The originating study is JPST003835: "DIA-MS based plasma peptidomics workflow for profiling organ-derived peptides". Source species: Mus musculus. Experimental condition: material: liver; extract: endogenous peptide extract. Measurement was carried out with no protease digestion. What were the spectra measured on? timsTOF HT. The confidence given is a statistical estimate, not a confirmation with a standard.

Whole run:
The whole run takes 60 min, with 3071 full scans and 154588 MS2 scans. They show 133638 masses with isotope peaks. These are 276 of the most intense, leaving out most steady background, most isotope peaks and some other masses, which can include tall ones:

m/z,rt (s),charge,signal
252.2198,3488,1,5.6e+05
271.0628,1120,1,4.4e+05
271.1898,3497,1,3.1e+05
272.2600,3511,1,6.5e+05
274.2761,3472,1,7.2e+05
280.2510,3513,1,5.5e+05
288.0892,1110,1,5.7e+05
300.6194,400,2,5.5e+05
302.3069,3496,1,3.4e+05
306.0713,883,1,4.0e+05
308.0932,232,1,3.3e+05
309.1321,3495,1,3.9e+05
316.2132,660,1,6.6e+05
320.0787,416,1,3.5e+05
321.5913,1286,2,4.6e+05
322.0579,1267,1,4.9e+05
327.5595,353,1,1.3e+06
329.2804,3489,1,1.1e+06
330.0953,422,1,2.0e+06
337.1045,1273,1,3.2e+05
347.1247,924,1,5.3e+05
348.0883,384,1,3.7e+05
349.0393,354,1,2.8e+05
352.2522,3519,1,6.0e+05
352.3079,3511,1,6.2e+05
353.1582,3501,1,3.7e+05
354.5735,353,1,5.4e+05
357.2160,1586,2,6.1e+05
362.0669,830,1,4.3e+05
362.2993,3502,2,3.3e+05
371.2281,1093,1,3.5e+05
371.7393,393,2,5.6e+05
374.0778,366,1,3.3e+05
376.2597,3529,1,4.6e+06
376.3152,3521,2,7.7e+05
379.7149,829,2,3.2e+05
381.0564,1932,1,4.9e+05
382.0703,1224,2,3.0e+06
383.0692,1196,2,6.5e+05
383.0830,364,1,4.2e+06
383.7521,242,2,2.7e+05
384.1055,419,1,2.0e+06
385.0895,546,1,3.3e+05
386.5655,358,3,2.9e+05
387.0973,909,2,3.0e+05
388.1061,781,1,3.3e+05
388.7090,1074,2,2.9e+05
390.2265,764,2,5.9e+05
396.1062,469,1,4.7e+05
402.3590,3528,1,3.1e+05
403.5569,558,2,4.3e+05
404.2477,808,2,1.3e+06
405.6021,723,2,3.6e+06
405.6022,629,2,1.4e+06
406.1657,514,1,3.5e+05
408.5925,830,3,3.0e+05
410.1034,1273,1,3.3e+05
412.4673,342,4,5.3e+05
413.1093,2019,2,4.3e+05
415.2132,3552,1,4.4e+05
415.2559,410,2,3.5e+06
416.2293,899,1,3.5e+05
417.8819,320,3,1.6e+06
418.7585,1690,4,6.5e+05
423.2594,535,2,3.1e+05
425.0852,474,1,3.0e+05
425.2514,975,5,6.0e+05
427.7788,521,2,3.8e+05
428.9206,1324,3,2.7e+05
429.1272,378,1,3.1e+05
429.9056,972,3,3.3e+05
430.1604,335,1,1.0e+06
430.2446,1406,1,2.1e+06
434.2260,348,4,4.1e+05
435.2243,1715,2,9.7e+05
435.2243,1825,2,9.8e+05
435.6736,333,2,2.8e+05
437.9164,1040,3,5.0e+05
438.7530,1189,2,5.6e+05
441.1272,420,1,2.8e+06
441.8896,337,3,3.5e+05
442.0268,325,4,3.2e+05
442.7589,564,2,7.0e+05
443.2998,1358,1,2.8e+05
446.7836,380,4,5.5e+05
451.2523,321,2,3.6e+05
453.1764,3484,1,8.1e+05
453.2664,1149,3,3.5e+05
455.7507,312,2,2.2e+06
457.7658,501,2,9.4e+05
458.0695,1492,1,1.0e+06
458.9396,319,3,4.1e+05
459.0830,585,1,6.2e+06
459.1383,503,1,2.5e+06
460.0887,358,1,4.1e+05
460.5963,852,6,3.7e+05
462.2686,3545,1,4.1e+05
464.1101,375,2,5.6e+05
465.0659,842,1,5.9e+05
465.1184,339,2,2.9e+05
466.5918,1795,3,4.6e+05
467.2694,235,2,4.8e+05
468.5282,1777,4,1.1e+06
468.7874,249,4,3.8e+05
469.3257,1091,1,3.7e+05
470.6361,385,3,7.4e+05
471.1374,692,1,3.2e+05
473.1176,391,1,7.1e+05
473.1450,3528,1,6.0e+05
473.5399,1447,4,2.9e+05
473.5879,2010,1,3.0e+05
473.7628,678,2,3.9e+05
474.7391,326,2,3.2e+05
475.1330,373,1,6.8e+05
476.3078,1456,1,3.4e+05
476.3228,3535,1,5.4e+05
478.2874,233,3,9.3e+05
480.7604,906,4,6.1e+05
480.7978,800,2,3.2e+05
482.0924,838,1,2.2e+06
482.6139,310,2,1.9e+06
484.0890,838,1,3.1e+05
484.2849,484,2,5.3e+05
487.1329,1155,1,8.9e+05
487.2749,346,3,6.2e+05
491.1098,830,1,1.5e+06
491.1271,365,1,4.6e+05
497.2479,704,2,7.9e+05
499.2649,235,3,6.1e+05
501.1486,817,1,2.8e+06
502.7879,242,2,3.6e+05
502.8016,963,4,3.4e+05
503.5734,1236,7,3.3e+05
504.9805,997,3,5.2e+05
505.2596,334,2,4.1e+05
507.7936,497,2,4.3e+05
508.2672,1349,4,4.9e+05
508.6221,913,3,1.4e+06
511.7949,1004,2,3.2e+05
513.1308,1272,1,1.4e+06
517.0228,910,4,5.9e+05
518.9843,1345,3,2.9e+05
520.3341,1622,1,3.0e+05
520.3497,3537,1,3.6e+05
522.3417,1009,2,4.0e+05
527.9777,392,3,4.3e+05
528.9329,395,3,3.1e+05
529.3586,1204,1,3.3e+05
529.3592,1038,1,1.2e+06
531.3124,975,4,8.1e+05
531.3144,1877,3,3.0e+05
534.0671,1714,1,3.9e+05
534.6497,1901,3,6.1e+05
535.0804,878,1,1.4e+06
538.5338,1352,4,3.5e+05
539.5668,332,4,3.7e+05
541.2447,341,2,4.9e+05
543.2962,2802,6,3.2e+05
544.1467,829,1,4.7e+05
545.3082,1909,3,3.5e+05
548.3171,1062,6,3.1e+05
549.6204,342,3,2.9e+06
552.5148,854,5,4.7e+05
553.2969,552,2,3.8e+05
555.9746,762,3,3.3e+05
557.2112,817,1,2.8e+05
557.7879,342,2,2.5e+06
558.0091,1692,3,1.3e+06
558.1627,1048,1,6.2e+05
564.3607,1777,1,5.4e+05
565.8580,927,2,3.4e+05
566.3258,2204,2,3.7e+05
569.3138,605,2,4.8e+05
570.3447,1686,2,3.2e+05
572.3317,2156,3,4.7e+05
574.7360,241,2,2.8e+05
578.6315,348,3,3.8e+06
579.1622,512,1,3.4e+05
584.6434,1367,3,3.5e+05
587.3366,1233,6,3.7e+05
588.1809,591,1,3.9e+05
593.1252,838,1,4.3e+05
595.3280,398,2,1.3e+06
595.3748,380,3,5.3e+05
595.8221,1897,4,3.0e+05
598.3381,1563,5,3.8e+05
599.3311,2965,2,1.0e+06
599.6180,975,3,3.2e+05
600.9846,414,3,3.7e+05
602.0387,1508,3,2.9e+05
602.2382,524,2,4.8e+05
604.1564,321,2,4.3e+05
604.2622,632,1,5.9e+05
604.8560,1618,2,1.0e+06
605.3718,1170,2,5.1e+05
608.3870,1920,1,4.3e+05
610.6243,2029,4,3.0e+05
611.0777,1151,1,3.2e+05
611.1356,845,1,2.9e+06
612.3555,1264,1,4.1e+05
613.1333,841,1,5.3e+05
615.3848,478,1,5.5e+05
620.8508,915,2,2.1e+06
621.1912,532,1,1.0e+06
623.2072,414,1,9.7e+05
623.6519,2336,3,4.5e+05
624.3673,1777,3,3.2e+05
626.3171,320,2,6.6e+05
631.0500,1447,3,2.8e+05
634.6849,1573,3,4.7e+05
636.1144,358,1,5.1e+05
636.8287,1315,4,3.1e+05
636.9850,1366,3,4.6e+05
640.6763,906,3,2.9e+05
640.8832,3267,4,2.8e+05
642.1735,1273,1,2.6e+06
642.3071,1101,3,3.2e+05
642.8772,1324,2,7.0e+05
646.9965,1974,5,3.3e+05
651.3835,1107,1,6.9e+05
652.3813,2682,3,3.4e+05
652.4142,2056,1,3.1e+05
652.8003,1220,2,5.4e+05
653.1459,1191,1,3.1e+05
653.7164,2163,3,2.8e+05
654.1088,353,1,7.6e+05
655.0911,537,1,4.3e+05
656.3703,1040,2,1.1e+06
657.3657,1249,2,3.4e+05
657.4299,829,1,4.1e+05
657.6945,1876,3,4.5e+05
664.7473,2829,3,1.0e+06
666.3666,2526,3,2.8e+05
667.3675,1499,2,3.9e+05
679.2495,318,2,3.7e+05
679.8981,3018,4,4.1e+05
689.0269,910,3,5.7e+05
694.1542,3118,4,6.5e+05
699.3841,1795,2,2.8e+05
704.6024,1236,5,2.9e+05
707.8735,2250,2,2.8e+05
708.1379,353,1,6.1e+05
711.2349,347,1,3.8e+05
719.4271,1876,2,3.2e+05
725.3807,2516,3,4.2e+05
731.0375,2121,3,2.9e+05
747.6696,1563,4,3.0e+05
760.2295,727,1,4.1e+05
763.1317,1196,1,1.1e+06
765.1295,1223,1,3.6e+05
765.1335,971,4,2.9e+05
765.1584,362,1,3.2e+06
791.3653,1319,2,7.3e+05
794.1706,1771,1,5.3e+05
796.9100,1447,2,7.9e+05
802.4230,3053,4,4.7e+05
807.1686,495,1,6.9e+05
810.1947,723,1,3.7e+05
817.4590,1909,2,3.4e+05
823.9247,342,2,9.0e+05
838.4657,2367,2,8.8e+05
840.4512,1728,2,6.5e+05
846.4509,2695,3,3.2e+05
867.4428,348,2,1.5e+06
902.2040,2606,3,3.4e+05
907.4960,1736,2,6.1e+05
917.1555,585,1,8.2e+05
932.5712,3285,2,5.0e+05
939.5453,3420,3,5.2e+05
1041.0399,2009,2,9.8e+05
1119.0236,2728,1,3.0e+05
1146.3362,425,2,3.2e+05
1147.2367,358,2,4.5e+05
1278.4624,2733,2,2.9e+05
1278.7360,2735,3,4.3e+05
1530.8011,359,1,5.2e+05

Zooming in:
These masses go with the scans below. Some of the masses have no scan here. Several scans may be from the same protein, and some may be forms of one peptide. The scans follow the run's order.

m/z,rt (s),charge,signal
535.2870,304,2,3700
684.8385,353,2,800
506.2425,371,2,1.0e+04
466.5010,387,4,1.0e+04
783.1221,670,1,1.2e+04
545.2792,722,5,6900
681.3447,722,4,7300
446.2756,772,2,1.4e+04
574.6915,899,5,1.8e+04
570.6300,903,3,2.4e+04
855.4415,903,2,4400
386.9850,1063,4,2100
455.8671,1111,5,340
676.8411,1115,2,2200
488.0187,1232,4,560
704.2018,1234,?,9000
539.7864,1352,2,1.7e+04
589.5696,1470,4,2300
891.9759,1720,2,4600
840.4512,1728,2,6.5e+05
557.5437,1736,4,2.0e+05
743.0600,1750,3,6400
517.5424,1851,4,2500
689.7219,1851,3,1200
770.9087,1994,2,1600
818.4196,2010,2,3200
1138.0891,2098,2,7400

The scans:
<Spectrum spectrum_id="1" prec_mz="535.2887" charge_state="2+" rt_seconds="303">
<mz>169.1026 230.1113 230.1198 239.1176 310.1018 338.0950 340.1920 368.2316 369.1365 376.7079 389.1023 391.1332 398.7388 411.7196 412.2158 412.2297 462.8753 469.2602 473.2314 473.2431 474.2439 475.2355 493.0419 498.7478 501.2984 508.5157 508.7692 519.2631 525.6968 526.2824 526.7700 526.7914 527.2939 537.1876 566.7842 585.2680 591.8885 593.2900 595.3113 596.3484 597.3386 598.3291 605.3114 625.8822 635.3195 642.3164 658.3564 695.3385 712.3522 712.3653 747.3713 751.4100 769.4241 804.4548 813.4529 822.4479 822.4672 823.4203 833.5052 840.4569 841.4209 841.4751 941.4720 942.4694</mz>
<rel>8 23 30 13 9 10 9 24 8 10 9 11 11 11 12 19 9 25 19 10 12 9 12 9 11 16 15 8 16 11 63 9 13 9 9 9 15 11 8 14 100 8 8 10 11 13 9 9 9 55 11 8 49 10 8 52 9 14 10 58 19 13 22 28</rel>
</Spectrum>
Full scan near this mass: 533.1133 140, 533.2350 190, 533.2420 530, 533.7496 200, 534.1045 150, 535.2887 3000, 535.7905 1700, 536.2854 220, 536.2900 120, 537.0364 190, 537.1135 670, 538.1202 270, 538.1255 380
Peak annotations:
230.11 y2
597.34 y6
712.37 y7
941.47 y9
473.23 b4
769.42 b7
840.46 b8
469.26 b9^2
412.22 y4-NH3
695.34 y7-NH3
751.41 b7-H2O
822.45 b8-H2O
526.28 precursor-H2O^2
526.77 precursor-NH3^2
368.23 PAKA internal
Putative peptide: KTQDPAKAPN
Assignment confidence: 99%
Alternatives: none

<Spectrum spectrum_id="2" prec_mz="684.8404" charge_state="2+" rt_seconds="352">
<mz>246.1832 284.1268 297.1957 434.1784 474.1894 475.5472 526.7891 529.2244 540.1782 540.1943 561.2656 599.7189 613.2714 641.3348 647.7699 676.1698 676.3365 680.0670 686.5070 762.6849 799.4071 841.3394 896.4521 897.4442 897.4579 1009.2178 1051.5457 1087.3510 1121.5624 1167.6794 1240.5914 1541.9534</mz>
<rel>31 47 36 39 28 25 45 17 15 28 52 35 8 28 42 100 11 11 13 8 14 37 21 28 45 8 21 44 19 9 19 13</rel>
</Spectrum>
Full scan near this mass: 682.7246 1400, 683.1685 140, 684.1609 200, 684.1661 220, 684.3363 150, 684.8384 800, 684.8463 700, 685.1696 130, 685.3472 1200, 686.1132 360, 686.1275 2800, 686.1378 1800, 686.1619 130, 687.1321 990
Against scan 1, the neutral mass is about 299.10 Da heavier. Shifted by that mass: scan 1's y2 to 529.22 (y5 here), y6 to 896.45 (y9 here), y9 to 1240.59 (y12 here).
Peak annotations:
529.22 y5
799.41 y8
896.45 y9
1240.59 y12
641.33 b6
1051.55 b10
561.27 y11-H2O^2
1121.56 b11-NH3
676.34 precursor-NH3^2
284.13 DPA internal
297.20 PAK internal
Putative peptide: KTQDPAKAPNSPD
Assignment confidence: 85%
Alternatives: none

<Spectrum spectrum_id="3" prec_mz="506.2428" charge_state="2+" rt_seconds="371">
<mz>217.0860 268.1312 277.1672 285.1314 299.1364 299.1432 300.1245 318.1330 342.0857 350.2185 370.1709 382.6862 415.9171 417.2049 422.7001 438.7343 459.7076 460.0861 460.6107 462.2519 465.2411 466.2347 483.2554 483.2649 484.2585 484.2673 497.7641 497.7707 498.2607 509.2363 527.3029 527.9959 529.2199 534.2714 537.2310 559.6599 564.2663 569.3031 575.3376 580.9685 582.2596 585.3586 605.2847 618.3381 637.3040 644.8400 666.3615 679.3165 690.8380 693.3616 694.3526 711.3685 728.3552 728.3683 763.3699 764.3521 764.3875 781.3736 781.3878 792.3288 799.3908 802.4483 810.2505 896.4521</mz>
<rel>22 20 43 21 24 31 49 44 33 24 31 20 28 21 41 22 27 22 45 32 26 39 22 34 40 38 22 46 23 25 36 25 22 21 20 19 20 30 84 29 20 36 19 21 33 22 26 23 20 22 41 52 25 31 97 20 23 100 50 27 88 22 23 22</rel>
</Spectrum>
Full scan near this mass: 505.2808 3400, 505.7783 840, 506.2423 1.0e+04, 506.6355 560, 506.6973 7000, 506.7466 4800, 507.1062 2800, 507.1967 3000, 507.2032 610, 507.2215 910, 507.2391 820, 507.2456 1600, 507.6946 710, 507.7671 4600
Relative to scan 2, the neutral mass is about 357.20 Da lighter. Recurring here: that scan's y5, y8 and y9. Shifted by that mass: scan 2's b10 to 694.35 (b7 here).
Peak annotations:
318.13 y3
529.22 y5
728.36 y7
799.39 y8
896.45 y9
483.26 b5
694.35 b7
781.39 b8
300.12 y3-H2O
582.26 y6-H2O
465.24 b5-H2O
466.23 b5-NH3
763.37 b8-H2O
764.35 b8-NH3
382.69 b8-NH3^2
666.36 a7
299.14 PNS internal
370.17 APNS internal
Putative peptide: DPAKAPNSPD
Assignment confidence: 99%
Alternatives: none

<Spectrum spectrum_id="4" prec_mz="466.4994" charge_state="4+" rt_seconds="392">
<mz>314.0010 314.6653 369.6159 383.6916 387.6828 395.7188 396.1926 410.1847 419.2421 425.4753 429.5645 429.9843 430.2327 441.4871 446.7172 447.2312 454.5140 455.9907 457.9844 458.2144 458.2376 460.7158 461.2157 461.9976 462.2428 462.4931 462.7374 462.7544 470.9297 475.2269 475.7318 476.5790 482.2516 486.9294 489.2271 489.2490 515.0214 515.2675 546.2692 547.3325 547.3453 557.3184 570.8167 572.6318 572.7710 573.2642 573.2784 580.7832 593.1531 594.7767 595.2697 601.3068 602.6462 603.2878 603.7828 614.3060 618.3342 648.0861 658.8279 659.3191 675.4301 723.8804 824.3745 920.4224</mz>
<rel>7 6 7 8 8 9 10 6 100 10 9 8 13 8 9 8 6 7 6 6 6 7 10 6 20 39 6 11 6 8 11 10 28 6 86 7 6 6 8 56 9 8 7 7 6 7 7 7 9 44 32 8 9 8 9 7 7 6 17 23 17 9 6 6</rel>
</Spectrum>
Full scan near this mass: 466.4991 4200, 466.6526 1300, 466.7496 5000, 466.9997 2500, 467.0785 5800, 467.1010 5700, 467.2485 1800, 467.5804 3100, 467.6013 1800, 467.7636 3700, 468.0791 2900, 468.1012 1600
Peak annotations:
419.24 y3
547.33 y4
675.43 y5
618.33 y10^2
314.67 b5^2
396.19 b6^2
920.42 b7
460.72 b7^2
489.23 b8^2
594.78 b10^2
658.83 b11^2
482.25 b12^3
387.68 b6-NH3^2
462.00 precursor-H2O^4
462.24 precursor-NH3^4
462.49 precursor-NH3^4 13C
Putative peptide: RGREEYEGPNKKPRF
Assignment confidence: 99%
Alternatives: none

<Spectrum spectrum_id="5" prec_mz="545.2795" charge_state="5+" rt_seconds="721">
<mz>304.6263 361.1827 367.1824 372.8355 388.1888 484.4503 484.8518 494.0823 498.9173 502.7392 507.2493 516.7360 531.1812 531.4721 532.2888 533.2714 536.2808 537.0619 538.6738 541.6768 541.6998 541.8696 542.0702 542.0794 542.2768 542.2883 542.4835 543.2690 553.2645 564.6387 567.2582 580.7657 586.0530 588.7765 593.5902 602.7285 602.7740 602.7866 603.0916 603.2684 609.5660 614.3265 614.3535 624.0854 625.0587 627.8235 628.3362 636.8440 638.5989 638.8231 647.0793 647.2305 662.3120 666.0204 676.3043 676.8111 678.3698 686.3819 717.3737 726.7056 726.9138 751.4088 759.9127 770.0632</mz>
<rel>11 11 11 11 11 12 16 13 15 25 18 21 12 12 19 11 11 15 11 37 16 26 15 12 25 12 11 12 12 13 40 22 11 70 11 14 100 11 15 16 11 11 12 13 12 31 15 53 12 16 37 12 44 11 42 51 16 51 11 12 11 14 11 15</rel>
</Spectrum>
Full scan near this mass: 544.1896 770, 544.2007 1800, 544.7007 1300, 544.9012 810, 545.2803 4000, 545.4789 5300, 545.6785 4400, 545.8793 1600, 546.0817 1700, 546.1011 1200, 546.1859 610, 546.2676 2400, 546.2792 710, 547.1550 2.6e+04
Peak annotations:
636.84 y10^2
686.38 y11^2
759.91 y12^2
516.74 b9^2
567.26 b10^2
602.77 b11^2
676.30 b12^2
628.34 y10-NH3^2
751.41 y12-NH3^2
541.68 precursor-H2O^5
541.87 precursor-NH3^5
543.27 DDRR internal
542.07 precursor-NH3^5 13C
676.81 b12^2 13C
Putative peptide: ATDDRREGMTAFVEKRKANFKDH
Assignment confidence: 60%
Alternatives: none

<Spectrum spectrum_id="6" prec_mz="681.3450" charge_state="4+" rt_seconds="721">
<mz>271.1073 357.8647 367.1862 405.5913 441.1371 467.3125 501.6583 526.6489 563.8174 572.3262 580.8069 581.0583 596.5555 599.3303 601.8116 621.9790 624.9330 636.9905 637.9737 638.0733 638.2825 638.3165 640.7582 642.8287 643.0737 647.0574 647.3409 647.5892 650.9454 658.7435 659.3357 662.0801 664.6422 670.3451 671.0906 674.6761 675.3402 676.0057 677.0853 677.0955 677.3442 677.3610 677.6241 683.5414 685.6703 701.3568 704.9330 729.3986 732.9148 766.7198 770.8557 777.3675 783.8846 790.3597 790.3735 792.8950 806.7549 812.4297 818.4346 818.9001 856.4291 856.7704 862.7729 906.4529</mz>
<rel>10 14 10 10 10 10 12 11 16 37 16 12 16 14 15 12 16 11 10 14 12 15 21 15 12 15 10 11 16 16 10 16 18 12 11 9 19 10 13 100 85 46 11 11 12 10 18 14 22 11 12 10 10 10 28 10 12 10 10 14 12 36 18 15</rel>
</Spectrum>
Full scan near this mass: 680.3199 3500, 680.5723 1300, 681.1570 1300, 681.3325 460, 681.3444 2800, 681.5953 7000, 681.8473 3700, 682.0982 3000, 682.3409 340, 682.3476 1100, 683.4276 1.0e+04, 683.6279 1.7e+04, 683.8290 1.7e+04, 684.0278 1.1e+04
Peak annotations:
271.11 y2
572.33 y9^2
812.43 y20^3
790.36 b14^2
621.98 b16^3
856.43 b22^3
563.82 y9-NH3^2
677.36 y11-H2O^2
677.09 precursor-NH3^4
Putative peptide: ATDDRREGMTAFVEKRKANFKDH
Assignment confidence: 60%
Alternatives: none

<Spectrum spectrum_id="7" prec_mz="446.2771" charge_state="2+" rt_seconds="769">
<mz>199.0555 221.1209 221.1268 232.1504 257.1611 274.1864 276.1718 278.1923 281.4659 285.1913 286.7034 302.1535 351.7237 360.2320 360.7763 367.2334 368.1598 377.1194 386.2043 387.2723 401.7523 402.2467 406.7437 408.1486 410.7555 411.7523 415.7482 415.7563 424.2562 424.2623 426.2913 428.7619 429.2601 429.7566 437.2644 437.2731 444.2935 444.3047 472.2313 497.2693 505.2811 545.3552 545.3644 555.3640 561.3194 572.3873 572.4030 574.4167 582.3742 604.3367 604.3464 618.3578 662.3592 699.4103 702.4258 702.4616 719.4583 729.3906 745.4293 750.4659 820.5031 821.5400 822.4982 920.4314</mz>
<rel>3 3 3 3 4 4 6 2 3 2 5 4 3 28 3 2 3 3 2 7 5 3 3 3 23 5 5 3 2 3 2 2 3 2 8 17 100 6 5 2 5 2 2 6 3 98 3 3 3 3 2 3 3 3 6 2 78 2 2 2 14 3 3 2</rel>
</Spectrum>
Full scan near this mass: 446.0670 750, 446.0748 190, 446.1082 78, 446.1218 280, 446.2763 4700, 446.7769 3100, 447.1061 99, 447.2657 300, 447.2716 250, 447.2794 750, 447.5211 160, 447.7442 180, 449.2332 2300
Peak annotations:
274.19 y2
387.27 y3
444.29 y4
572.39 y5
719.46 y6
360.23 y6^2
820.50 y7
410.76 y7^2
505.28 b5
618.36 b6
257.16 y2-NH3
555.36 y5-NH3
702.43 y6-NH3
401.75 y7-H2O^2
402.25 y7-NH3^2
302.15 b3-H2O
437.27 precursor-H2O^2
276.17 FK internal
Putative peptide: ATFKGIVR
Assignment confidence: 99%
Alternatives: none

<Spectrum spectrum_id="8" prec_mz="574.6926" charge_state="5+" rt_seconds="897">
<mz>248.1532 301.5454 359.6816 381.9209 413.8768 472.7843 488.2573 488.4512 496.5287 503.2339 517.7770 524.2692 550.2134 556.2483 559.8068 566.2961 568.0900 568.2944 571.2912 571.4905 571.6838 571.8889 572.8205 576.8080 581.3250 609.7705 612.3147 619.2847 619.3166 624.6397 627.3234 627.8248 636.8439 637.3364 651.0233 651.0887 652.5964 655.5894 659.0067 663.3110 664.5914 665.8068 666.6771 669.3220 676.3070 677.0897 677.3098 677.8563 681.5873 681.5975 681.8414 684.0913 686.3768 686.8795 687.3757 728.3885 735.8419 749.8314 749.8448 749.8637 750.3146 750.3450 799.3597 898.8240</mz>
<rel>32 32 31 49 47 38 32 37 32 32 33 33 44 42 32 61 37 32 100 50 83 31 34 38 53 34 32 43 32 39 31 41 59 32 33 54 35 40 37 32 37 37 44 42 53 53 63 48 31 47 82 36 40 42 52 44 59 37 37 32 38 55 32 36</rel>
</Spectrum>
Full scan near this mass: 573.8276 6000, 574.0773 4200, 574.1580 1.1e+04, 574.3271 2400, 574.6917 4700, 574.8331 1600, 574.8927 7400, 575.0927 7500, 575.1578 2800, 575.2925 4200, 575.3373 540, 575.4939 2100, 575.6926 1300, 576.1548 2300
Peak annotations:
636.84 y10^2
686.38 y11^2
550.21 b5
676.31 b12^2
749.84 b13^2
686.88 y11^2 13C
687.38 y11^2 13C2
750.35 b13^2 13C
Putative peptide: FATDDRREGMTAFVEKRKANFKDH
Assignment confidence: 60%
Alternatives: none

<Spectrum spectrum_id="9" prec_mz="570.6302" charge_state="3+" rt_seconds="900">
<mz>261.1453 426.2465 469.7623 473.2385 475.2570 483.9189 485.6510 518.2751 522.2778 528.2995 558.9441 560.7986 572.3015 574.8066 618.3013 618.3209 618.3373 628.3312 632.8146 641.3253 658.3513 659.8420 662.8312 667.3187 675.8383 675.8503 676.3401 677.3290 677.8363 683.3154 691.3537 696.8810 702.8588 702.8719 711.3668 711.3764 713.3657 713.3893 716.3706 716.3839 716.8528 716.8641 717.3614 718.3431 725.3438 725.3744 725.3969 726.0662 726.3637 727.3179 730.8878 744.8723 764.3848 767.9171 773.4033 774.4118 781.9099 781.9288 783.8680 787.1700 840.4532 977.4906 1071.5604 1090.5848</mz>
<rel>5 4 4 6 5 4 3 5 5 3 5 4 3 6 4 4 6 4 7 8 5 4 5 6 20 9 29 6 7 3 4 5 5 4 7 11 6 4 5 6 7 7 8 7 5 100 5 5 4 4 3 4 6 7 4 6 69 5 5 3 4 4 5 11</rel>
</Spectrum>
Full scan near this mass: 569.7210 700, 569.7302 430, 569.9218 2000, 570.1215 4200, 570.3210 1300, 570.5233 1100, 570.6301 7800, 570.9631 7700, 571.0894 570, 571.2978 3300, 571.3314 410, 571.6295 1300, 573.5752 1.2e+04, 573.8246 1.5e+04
Peak annotations:
261.15 y2
572.30 y5
473.24 b4
641.33 b6
840.45 b8
618.32 b12^2
675.84 b13^2
725.37 b14^2
781.91 b15^2
560.80 b11-H2O^2
667.32 b13-NH3^2
716.37 b14-H2O^2
716.85 b14-NH3^2
773.40 b15-NH3^2
676.34 b13^2 13C
Putative peptide: KTQDPAKAPNSPDVLE
Assignment confidence: 99%
Alternatives: none

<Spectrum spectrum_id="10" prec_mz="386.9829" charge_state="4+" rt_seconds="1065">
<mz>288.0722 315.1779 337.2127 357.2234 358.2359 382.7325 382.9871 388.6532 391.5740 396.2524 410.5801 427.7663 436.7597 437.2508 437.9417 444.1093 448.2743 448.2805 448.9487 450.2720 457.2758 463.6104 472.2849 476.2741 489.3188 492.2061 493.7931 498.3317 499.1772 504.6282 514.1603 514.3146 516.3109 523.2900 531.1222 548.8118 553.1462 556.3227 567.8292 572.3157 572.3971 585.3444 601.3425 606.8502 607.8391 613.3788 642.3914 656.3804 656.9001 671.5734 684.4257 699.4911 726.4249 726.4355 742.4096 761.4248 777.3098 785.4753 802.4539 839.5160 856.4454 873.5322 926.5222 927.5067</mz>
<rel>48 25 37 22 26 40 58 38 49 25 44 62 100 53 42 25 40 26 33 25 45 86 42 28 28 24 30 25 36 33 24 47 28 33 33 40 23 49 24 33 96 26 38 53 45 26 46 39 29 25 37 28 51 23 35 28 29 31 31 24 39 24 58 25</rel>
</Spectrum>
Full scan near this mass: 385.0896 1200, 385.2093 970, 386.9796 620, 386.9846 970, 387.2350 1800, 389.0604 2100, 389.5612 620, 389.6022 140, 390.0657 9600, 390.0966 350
Peak annotations:
337.21 y6^2
802.45 y7
437.25 y8^2
493.79 y9^2
463.61 y12^3
436.76 b7^2
472.28 b8^2
357.22 y3-H2O
514.31 y4-NH3
585.34 y5-NH3
656.38 y6-NH3
726.44 b6-NH3
926.52 b8-NH3
382.73 precursor-NH3^4
315.18 ARS internal
382.99 precursor-NH3^4 13C
Putative peptide: RVRFLAEAARSLR
Assignment confidence: 99%
Alternatives: none

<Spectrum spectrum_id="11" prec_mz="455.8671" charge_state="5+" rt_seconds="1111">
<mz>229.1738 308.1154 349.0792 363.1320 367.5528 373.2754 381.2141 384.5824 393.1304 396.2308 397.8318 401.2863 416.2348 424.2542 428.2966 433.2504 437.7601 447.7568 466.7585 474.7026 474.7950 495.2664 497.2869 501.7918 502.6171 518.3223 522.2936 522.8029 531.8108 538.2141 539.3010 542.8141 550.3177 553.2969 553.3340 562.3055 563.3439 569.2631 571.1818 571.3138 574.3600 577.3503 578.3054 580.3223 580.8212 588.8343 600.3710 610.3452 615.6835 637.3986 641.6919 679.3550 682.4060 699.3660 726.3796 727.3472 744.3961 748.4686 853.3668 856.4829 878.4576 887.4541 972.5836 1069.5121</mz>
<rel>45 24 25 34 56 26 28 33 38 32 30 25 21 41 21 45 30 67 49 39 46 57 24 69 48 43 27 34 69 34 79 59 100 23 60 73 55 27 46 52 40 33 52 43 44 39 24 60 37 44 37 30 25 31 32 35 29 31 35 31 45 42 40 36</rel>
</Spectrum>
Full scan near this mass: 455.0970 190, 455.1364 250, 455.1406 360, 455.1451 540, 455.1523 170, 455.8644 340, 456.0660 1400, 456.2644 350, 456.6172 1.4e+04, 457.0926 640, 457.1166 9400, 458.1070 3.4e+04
Peak annotations:
373.28 y3
501.79 y8^2
550.32 y9^2
474.80 b9^2
531.81 b10^2
588.83 b11^2
522.80 b10-H2O^2
580.32 b11-NH3^2
580.82 b11-NH3^2 13C
Putative peptide: GIGHRVKSINNPDMRVQILK
Assignment confidence: 90%
Alternatives: none

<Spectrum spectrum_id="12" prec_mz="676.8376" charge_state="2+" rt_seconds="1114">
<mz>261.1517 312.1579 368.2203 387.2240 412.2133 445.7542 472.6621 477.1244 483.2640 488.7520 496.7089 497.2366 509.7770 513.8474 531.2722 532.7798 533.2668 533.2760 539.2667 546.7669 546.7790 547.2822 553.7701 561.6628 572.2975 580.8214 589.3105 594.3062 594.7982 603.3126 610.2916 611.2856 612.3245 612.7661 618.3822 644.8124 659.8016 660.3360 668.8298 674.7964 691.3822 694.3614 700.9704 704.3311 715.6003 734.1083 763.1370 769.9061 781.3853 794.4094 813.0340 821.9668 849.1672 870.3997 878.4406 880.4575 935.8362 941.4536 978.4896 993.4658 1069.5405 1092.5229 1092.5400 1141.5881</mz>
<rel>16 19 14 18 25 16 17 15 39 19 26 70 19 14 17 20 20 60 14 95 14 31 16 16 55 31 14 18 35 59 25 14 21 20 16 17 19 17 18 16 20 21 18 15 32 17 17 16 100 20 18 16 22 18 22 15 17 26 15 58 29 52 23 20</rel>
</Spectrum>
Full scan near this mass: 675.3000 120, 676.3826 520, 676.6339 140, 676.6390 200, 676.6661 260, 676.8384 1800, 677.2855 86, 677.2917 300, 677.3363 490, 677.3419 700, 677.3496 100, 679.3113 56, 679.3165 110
Against scan 3, this peptide measures about 341.19 Da heavier. Shared peaks include that scan's b5, b7 and b8. Moved by the same mass: scan 3's y7 to 1069.54 (y10 here).
Peak annotations:
572.30 y5
941.45 y9
1069.54 y10
412.21 b4
483.26 b5
694.36 b7
781.39 b8
878.44 b9
993.47 b10
497.24 b10^2
1092.54 b11
546.77 b11^2
603.31 b12^2
594.31 b12-H2O^2
594.80 b12-NH3^2
312.16 PDV internal
Putative peptide: DPAKAPNSPDVLE
Assignment confidence: 99%
Alternatives: none

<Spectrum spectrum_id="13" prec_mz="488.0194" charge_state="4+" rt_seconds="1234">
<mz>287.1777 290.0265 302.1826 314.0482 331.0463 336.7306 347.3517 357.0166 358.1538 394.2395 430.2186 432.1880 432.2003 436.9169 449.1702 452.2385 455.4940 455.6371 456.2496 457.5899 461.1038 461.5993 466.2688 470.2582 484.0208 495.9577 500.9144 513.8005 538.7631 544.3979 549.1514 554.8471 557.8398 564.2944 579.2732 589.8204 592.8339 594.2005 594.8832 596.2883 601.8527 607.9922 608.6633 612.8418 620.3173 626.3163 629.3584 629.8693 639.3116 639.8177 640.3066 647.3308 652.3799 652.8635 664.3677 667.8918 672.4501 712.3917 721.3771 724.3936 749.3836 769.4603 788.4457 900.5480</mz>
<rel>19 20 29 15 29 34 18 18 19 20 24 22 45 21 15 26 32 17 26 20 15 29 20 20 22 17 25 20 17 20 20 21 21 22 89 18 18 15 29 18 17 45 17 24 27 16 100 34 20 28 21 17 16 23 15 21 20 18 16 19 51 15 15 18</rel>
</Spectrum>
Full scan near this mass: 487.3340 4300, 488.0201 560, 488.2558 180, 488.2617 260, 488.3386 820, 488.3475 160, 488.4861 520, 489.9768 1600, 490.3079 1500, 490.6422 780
Peak annotations:
544.40 y4
672.45 y5
336.73 y5^2
394.24 y6^2
900.55 y7
629.36 y10^2
432.20 b4
579.27 b5
749.38 b7
639.31 b11^2
769.46 y6-H2O
358.15 b3-NH3
639.82 b11^2 13C
Putative peptide: RSMGFIGHYLDQKRLK
Assignment confidence: 99%
Alternatives: none

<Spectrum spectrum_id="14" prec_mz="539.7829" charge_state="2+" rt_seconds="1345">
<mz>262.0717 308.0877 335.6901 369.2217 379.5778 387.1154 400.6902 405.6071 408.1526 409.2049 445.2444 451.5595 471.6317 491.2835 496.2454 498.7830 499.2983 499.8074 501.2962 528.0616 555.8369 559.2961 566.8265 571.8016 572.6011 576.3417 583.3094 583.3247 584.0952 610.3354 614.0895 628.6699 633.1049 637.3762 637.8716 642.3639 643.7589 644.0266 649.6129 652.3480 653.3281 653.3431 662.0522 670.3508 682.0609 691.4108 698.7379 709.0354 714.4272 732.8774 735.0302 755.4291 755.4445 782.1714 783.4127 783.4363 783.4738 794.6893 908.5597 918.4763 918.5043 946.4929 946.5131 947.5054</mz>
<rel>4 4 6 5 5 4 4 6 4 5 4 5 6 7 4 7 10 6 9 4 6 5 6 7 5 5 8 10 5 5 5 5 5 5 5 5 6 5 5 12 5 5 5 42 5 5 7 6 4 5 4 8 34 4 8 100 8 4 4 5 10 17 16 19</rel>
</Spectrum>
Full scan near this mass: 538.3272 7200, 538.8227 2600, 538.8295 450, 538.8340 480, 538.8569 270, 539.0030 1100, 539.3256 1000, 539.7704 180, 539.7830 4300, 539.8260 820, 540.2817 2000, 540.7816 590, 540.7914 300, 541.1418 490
Peak annotations:
409.20 y3
496.25 y4
583.32 b5
670.35 b6
783.44 b7
946.49 b8
652.35 b6-H2O
653.33 b6-NH3
755.44 a7
918.50 a8
Putative peptide: RESPLSLYN
Assignment confidence: 98%
Alternatives: none

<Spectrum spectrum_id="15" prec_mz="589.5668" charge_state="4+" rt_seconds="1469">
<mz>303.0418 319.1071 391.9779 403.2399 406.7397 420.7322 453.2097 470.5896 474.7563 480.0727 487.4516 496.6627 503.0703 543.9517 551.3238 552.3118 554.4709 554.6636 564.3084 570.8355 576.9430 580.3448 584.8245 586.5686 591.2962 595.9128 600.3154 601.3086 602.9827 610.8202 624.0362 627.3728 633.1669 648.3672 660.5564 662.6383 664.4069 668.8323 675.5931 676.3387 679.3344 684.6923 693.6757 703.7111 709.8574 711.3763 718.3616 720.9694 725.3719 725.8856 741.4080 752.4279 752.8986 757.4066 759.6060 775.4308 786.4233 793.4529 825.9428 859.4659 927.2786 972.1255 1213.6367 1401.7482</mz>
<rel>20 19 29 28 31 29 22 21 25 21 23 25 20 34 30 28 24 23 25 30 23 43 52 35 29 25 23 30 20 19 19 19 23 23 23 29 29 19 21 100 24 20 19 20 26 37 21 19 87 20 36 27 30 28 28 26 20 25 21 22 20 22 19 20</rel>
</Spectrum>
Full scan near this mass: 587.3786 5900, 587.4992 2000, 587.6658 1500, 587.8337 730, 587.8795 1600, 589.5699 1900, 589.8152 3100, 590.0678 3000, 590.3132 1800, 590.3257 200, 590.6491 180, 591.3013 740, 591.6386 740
Peak annotations:
551.32 y4
664.41 y5
793.45 y6
420.73 b8^2
725.37 b14^2
775.43 y6-H2O
552.31 y9-NH3^2
1401.75 y12-NH3
Putative peptide: KTQDPAKAPNSPDVLEIEFKK
Assignment confidence: 90%
Alternatives: none

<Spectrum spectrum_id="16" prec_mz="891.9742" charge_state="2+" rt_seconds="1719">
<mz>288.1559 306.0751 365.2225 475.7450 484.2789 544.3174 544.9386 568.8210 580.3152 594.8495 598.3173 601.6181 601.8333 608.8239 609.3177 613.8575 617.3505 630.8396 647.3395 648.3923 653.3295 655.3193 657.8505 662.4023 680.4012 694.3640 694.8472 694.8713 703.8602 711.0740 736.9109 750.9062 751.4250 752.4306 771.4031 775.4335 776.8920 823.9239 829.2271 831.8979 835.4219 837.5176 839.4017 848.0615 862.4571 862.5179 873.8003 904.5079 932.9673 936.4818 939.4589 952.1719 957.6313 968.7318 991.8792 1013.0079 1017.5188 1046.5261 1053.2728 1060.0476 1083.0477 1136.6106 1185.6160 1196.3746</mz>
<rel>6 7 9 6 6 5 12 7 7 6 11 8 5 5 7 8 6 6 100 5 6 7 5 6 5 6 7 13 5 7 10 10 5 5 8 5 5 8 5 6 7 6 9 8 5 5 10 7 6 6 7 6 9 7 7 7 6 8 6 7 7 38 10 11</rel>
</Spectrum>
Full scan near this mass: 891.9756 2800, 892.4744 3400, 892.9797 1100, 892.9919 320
Peak annotations:
647.34 y6
1185.62 y11
771.40 y14^2
484.28 b5
598.32 b6
1136.61 b11
694.36 b14^2
750.91 b15^2
580.32 b6-H2O
608.82 b12-NH3^2
823.92 b16-NH3^2
Putative peptide: AGILENPKNQAPPGLYT
Assignment confidence: 90%
Alternatives: none

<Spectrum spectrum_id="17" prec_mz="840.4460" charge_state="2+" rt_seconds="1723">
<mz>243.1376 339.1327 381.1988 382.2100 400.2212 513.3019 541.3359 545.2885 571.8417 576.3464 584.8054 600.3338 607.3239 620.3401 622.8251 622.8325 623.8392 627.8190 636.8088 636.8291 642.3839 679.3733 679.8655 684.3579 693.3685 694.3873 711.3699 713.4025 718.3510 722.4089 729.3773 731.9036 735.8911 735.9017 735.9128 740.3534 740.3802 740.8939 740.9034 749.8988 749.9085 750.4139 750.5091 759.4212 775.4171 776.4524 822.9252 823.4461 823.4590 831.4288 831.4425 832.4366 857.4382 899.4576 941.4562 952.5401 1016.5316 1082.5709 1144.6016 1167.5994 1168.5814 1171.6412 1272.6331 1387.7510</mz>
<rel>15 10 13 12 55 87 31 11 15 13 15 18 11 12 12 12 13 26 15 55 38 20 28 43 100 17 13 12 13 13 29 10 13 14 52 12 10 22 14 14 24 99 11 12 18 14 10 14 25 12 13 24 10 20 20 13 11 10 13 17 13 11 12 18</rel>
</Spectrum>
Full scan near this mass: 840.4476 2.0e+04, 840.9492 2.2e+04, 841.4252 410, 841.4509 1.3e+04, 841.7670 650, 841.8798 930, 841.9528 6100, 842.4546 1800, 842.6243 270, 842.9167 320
Peak annotations:
722.41 y6
823.46 y7
1167.60 y10
400.22 b4
513.30 b5
600.33 b6
729.38 b7
857.44 b8
1272.63 b12
636.83 b12^2
693.37 b13^2
749.91 b14^2
731.90 y13-NH3^2
382.21 b4-H2O
711.37 b7-H2O
941.46 b9-NH3
627.82 b12-H2O^2
684.36 b13-H2O^2
740.90 b14-H2O^2
831.44 precursor-H2O^2
Putative peptide: [+42.0106]-SAKAISEQTGKELLY
Assignment confidence: 99%
Alternatives: none

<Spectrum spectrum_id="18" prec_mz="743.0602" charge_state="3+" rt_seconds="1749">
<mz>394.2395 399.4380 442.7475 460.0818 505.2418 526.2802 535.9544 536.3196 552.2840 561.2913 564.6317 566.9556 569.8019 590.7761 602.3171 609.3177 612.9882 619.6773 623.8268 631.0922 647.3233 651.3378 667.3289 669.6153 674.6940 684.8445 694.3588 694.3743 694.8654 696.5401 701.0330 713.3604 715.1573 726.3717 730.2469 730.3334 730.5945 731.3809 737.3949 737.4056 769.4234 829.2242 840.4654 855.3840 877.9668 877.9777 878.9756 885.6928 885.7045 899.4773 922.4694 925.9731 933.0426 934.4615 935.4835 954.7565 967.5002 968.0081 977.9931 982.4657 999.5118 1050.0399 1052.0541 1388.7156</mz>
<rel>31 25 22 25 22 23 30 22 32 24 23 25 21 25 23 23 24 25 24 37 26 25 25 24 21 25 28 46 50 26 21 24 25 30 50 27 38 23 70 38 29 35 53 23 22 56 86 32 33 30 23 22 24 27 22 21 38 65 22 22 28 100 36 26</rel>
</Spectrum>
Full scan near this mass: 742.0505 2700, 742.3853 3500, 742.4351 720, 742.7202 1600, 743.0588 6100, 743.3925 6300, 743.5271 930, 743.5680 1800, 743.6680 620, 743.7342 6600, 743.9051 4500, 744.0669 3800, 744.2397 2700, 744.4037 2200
Peak annotations:
694.36 y12^2
877.97 y16^2
935.48 y17^2
999.51 y18^2
1050.04 y19^2
769.42 b7
840.47 b8
526.28 b10^2
569.80 b11^2
967.50 b18^2
552.28 b5-H2O
561.29 b11-NH3^2
609.32 b12-H2O^2
667.33 b13-NH3^2
968.01 b18^2 13C
Putative peptide: KTQDPAKAPNSPDVLEIEFK
Assignment confidence: 90%
Alternatives: none

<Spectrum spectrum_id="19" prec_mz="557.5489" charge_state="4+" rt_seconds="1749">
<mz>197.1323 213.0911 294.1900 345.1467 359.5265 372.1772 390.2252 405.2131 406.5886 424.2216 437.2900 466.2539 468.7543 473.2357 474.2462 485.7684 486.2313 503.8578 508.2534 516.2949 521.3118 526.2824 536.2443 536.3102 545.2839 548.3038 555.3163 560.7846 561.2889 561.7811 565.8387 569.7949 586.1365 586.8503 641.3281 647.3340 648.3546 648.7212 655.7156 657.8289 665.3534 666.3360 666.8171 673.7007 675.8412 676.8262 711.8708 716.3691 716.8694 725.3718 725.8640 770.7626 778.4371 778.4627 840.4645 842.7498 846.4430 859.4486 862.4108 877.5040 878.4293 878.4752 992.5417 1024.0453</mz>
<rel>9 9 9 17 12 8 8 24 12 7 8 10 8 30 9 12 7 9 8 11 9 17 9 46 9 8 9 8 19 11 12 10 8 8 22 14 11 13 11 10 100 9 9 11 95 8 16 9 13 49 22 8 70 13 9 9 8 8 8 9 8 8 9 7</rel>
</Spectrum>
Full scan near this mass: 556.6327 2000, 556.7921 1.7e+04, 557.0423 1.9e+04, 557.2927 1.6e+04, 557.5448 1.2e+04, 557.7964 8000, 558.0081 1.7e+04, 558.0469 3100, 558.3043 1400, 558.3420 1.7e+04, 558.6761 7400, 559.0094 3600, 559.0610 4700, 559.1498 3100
The same neutral mass as scan 18, in a different charge state and at about the same time. Recurring here: scan 18's b8, b10^2 and b11^2.
Peak annotations:
536.31 y4
665.35 y5
778.44 y6
877.50 y7
992.54 y8
473.24 b4
641.33 b6
840.46 b8
526.28 b10^2
569.79 b11^2
675.84 b13^2
725.37 b14^2
846.44 b16^2
405.21 y3-H2O
647.33 y5-H2O
560.78 b11-H2O^2
561.29 b11-NH3^2
716.37 b14-H2O^2
716.87 b14-NH3^2
372.18 EIE internal
Putative peptide: KTQDPAKAPNSPDVLEIEFK
Assignment confidence: 99%
Alternatives: none

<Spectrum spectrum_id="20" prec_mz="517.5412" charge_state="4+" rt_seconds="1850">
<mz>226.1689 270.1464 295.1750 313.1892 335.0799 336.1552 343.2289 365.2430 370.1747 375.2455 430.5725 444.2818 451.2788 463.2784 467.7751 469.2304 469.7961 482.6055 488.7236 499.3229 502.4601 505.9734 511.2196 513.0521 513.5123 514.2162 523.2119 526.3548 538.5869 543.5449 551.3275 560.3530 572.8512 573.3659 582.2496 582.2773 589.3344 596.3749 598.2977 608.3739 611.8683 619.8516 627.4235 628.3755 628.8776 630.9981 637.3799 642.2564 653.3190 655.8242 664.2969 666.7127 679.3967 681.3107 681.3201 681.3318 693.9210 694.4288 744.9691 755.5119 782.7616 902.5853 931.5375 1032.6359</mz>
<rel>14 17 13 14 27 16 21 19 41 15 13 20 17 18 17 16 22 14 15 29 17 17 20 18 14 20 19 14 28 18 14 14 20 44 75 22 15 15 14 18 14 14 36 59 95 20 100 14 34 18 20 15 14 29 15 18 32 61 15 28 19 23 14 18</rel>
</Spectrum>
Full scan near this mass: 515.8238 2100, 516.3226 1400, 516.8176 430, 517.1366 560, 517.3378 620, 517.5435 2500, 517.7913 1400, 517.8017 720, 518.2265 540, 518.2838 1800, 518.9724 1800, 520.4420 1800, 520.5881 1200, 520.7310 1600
Peak annotations:
343.23 y3
499.32 y5
627.42 y6
755.51 y7
902.59 y8
572.85 y10^2
637.38 y11^2
693.92 y12^2
370.17 b4
582.25 b6
681.32 b7
628.38 y11-H2O^2
628.88 y11-NH3^2
664.30 b7-NH3
Putative peptide: APNSPDVLEIEFKKGVPVK
Assignment confidence: 99%
Alternatives: none

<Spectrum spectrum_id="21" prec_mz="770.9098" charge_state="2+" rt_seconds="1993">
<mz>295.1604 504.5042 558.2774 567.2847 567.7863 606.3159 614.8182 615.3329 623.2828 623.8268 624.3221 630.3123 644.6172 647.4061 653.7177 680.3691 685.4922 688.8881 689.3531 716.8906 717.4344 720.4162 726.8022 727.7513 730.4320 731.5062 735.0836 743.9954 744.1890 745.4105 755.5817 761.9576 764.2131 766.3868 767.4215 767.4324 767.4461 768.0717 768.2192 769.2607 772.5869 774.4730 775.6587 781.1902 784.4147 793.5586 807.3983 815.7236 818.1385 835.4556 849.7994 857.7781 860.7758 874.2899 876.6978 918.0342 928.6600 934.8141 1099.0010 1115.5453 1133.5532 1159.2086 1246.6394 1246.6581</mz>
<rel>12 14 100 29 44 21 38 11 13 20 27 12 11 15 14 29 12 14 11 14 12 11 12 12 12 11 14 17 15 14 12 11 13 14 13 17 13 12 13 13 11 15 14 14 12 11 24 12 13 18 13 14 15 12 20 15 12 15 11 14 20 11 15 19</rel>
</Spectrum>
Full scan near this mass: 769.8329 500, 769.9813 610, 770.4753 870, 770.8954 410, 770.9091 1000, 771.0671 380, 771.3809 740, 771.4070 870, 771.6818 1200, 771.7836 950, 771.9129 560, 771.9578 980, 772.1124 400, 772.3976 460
Peak annotations:
295.16 y2
835.46 y8
807.40 b7
1133.55 b11
567.28 b11^2
1246.64 b12
623.83 b12^2
680.37 b13^2
1115.55 b11-H2O
558.28 b11-H2O^2
614.82 b12-H2O^2
Putative peptide: SRGIYETPAGTILY
Assignment confidence: 90%
Alternatives: none

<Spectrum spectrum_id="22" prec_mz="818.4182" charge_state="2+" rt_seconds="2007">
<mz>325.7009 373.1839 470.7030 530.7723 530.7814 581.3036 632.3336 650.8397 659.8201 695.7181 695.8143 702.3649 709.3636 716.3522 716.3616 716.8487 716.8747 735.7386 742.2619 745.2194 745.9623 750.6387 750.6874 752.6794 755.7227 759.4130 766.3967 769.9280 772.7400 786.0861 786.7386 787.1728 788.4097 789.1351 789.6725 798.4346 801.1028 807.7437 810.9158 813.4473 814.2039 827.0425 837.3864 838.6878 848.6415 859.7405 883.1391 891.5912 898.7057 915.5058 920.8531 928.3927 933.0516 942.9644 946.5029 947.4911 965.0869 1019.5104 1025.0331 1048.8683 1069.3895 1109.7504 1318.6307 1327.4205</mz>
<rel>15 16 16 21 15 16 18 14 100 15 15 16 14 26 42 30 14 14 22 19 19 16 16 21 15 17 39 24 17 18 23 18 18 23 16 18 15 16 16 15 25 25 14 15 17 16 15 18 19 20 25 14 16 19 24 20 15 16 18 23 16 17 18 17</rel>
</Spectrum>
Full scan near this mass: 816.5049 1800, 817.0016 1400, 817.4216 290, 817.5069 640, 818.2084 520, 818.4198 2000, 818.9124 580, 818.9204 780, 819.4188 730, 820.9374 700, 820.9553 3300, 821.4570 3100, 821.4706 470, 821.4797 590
Peak annotations:
373.18 b3
946.50 b8
530.77 b9^2
1318.63 b11
659.82 b11^2
716.36 b12^2
Putative peptide: RESPLSLYNEELVS
Assignment confidence: 90%
Alternatives: none

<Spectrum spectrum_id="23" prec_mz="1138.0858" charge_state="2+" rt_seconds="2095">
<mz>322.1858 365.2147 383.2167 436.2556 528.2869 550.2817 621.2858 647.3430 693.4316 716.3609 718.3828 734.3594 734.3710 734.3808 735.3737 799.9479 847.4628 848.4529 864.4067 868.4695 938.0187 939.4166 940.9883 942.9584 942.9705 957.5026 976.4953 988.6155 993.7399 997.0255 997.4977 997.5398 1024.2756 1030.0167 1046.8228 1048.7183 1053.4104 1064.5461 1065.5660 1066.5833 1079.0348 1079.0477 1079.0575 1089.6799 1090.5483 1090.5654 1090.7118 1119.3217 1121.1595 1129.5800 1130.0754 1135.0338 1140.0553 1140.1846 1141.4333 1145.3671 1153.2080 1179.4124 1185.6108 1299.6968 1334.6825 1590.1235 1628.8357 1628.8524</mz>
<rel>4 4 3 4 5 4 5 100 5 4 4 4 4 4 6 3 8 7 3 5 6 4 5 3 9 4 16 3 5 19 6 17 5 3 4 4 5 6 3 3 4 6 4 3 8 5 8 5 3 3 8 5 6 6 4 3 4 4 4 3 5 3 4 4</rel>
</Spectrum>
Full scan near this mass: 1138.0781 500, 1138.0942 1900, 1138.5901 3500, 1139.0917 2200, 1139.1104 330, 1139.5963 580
Against scan 16, this peptide measures about 492.22 Da heavier. Recurring here: that scan's y6 and y11. Shifted by that mass, divided by the ion's charge: that scan's b5 to 976.50 (b9 here), b6 to 1090.55 (b10 here), b11 to 1628.84 (b15 here), b15^2 to 997.03 (b19^2 here).
Peak annotations:
550.28 y5
647.34 y6
718.38 y7
1185.61 y11
621.29 b6
734.37 b7
847.46 b8
976.50 b9
1090.55 b10
1628.84 b15
997.03 b19^2
716.36 b7-H2O
1129.58 precursor-NH3^2
528.29 PPGLY internal
1130.08 precursor-NH3^2 13C
Putative peptide: ISYEAGILENPKNQAPPGLYT
Assignment confidence: 90%
Alternatives: none

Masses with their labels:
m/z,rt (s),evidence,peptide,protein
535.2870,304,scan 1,KTQDPAKAPN,Ass1
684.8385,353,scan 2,KTQDPAKAPNSPD,Ass1
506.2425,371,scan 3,DPAKAPNSPD,Ass1
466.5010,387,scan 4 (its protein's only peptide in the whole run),RGREEYEGPNKKPRF,Sfpq (rests on one peptide)
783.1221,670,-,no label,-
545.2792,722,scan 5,ATDDRREGMTAFVEKRKANFKDH (uncertain),"Echs1, if the peptide is right"
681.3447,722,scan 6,ATDDRREGMTAFVEKRKANFKDH (uncertain),"Echs1, if the peptide is right"
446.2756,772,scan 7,ATFKGIVR,Acly
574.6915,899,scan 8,FATDDRREGMTAFVEKRKANFKDH (uncertain),"Echs1, if the peptide is right"
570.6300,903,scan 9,KTQDPAKAPNSPDVLE,Ass1
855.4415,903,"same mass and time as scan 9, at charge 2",KTQDPAKAPNSPDVLE,Ass1
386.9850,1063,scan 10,RVRFLAEAARSLR,Hectd3
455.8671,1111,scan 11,GIGHRVKSINNPDMRVQILK,Acly
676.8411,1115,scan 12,DPAKAPNSPDVLE,Ass1
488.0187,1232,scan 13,RSMGFIGHYLDQKRLK,Acly
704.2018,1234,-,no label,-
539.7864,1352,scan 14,RESPLSLYN,Ass1
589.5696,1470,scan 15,KTQDPAKAPNSPDVLEIEFKK,Ass1
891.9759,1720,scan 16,AGILENPKNQAPPGLYT,Ass1
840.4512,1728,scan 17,[+42.0106]-SAKAISEQTGKELLY,Acly
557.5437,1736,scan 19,KTQDPAKAPNSPDVLEIEFK,Ass1
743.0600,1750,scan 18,KTQDPAKAPNSPDVLEIEFK,Ass1
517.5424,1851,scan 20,APNSPDVLEIEFKKGVPVK,Ass1
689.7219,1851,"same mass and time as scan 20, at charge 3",APNSPDVLEIEFKKGVPVK,Ass1
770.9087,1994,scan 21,SRGIYETPAGTILY,Ass1
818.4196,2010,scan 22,RESPLSLYNEELVS,Ass1
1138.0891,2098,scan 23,ISYEAGILENPKNQAPPGLYT,Ass1

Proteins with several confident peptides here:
- Scans 1, 2, 3, 9, 12, 14, 15, 16, 18, 19, 20, 21, 22 and 23: 13 peptides of Argininosuccinate synthase (Ass1, P16460). These scans cover residues 188-234, 278-291 and 363-376 of its 412 residues.
- Scans 7, 11, 13 and 17: 4 peptides of ATP-citrate synthase (Acly, Q91V92). These scans cover residues 2-16, 352-359, 962-981 and 1055-1070 of its 1091 residues.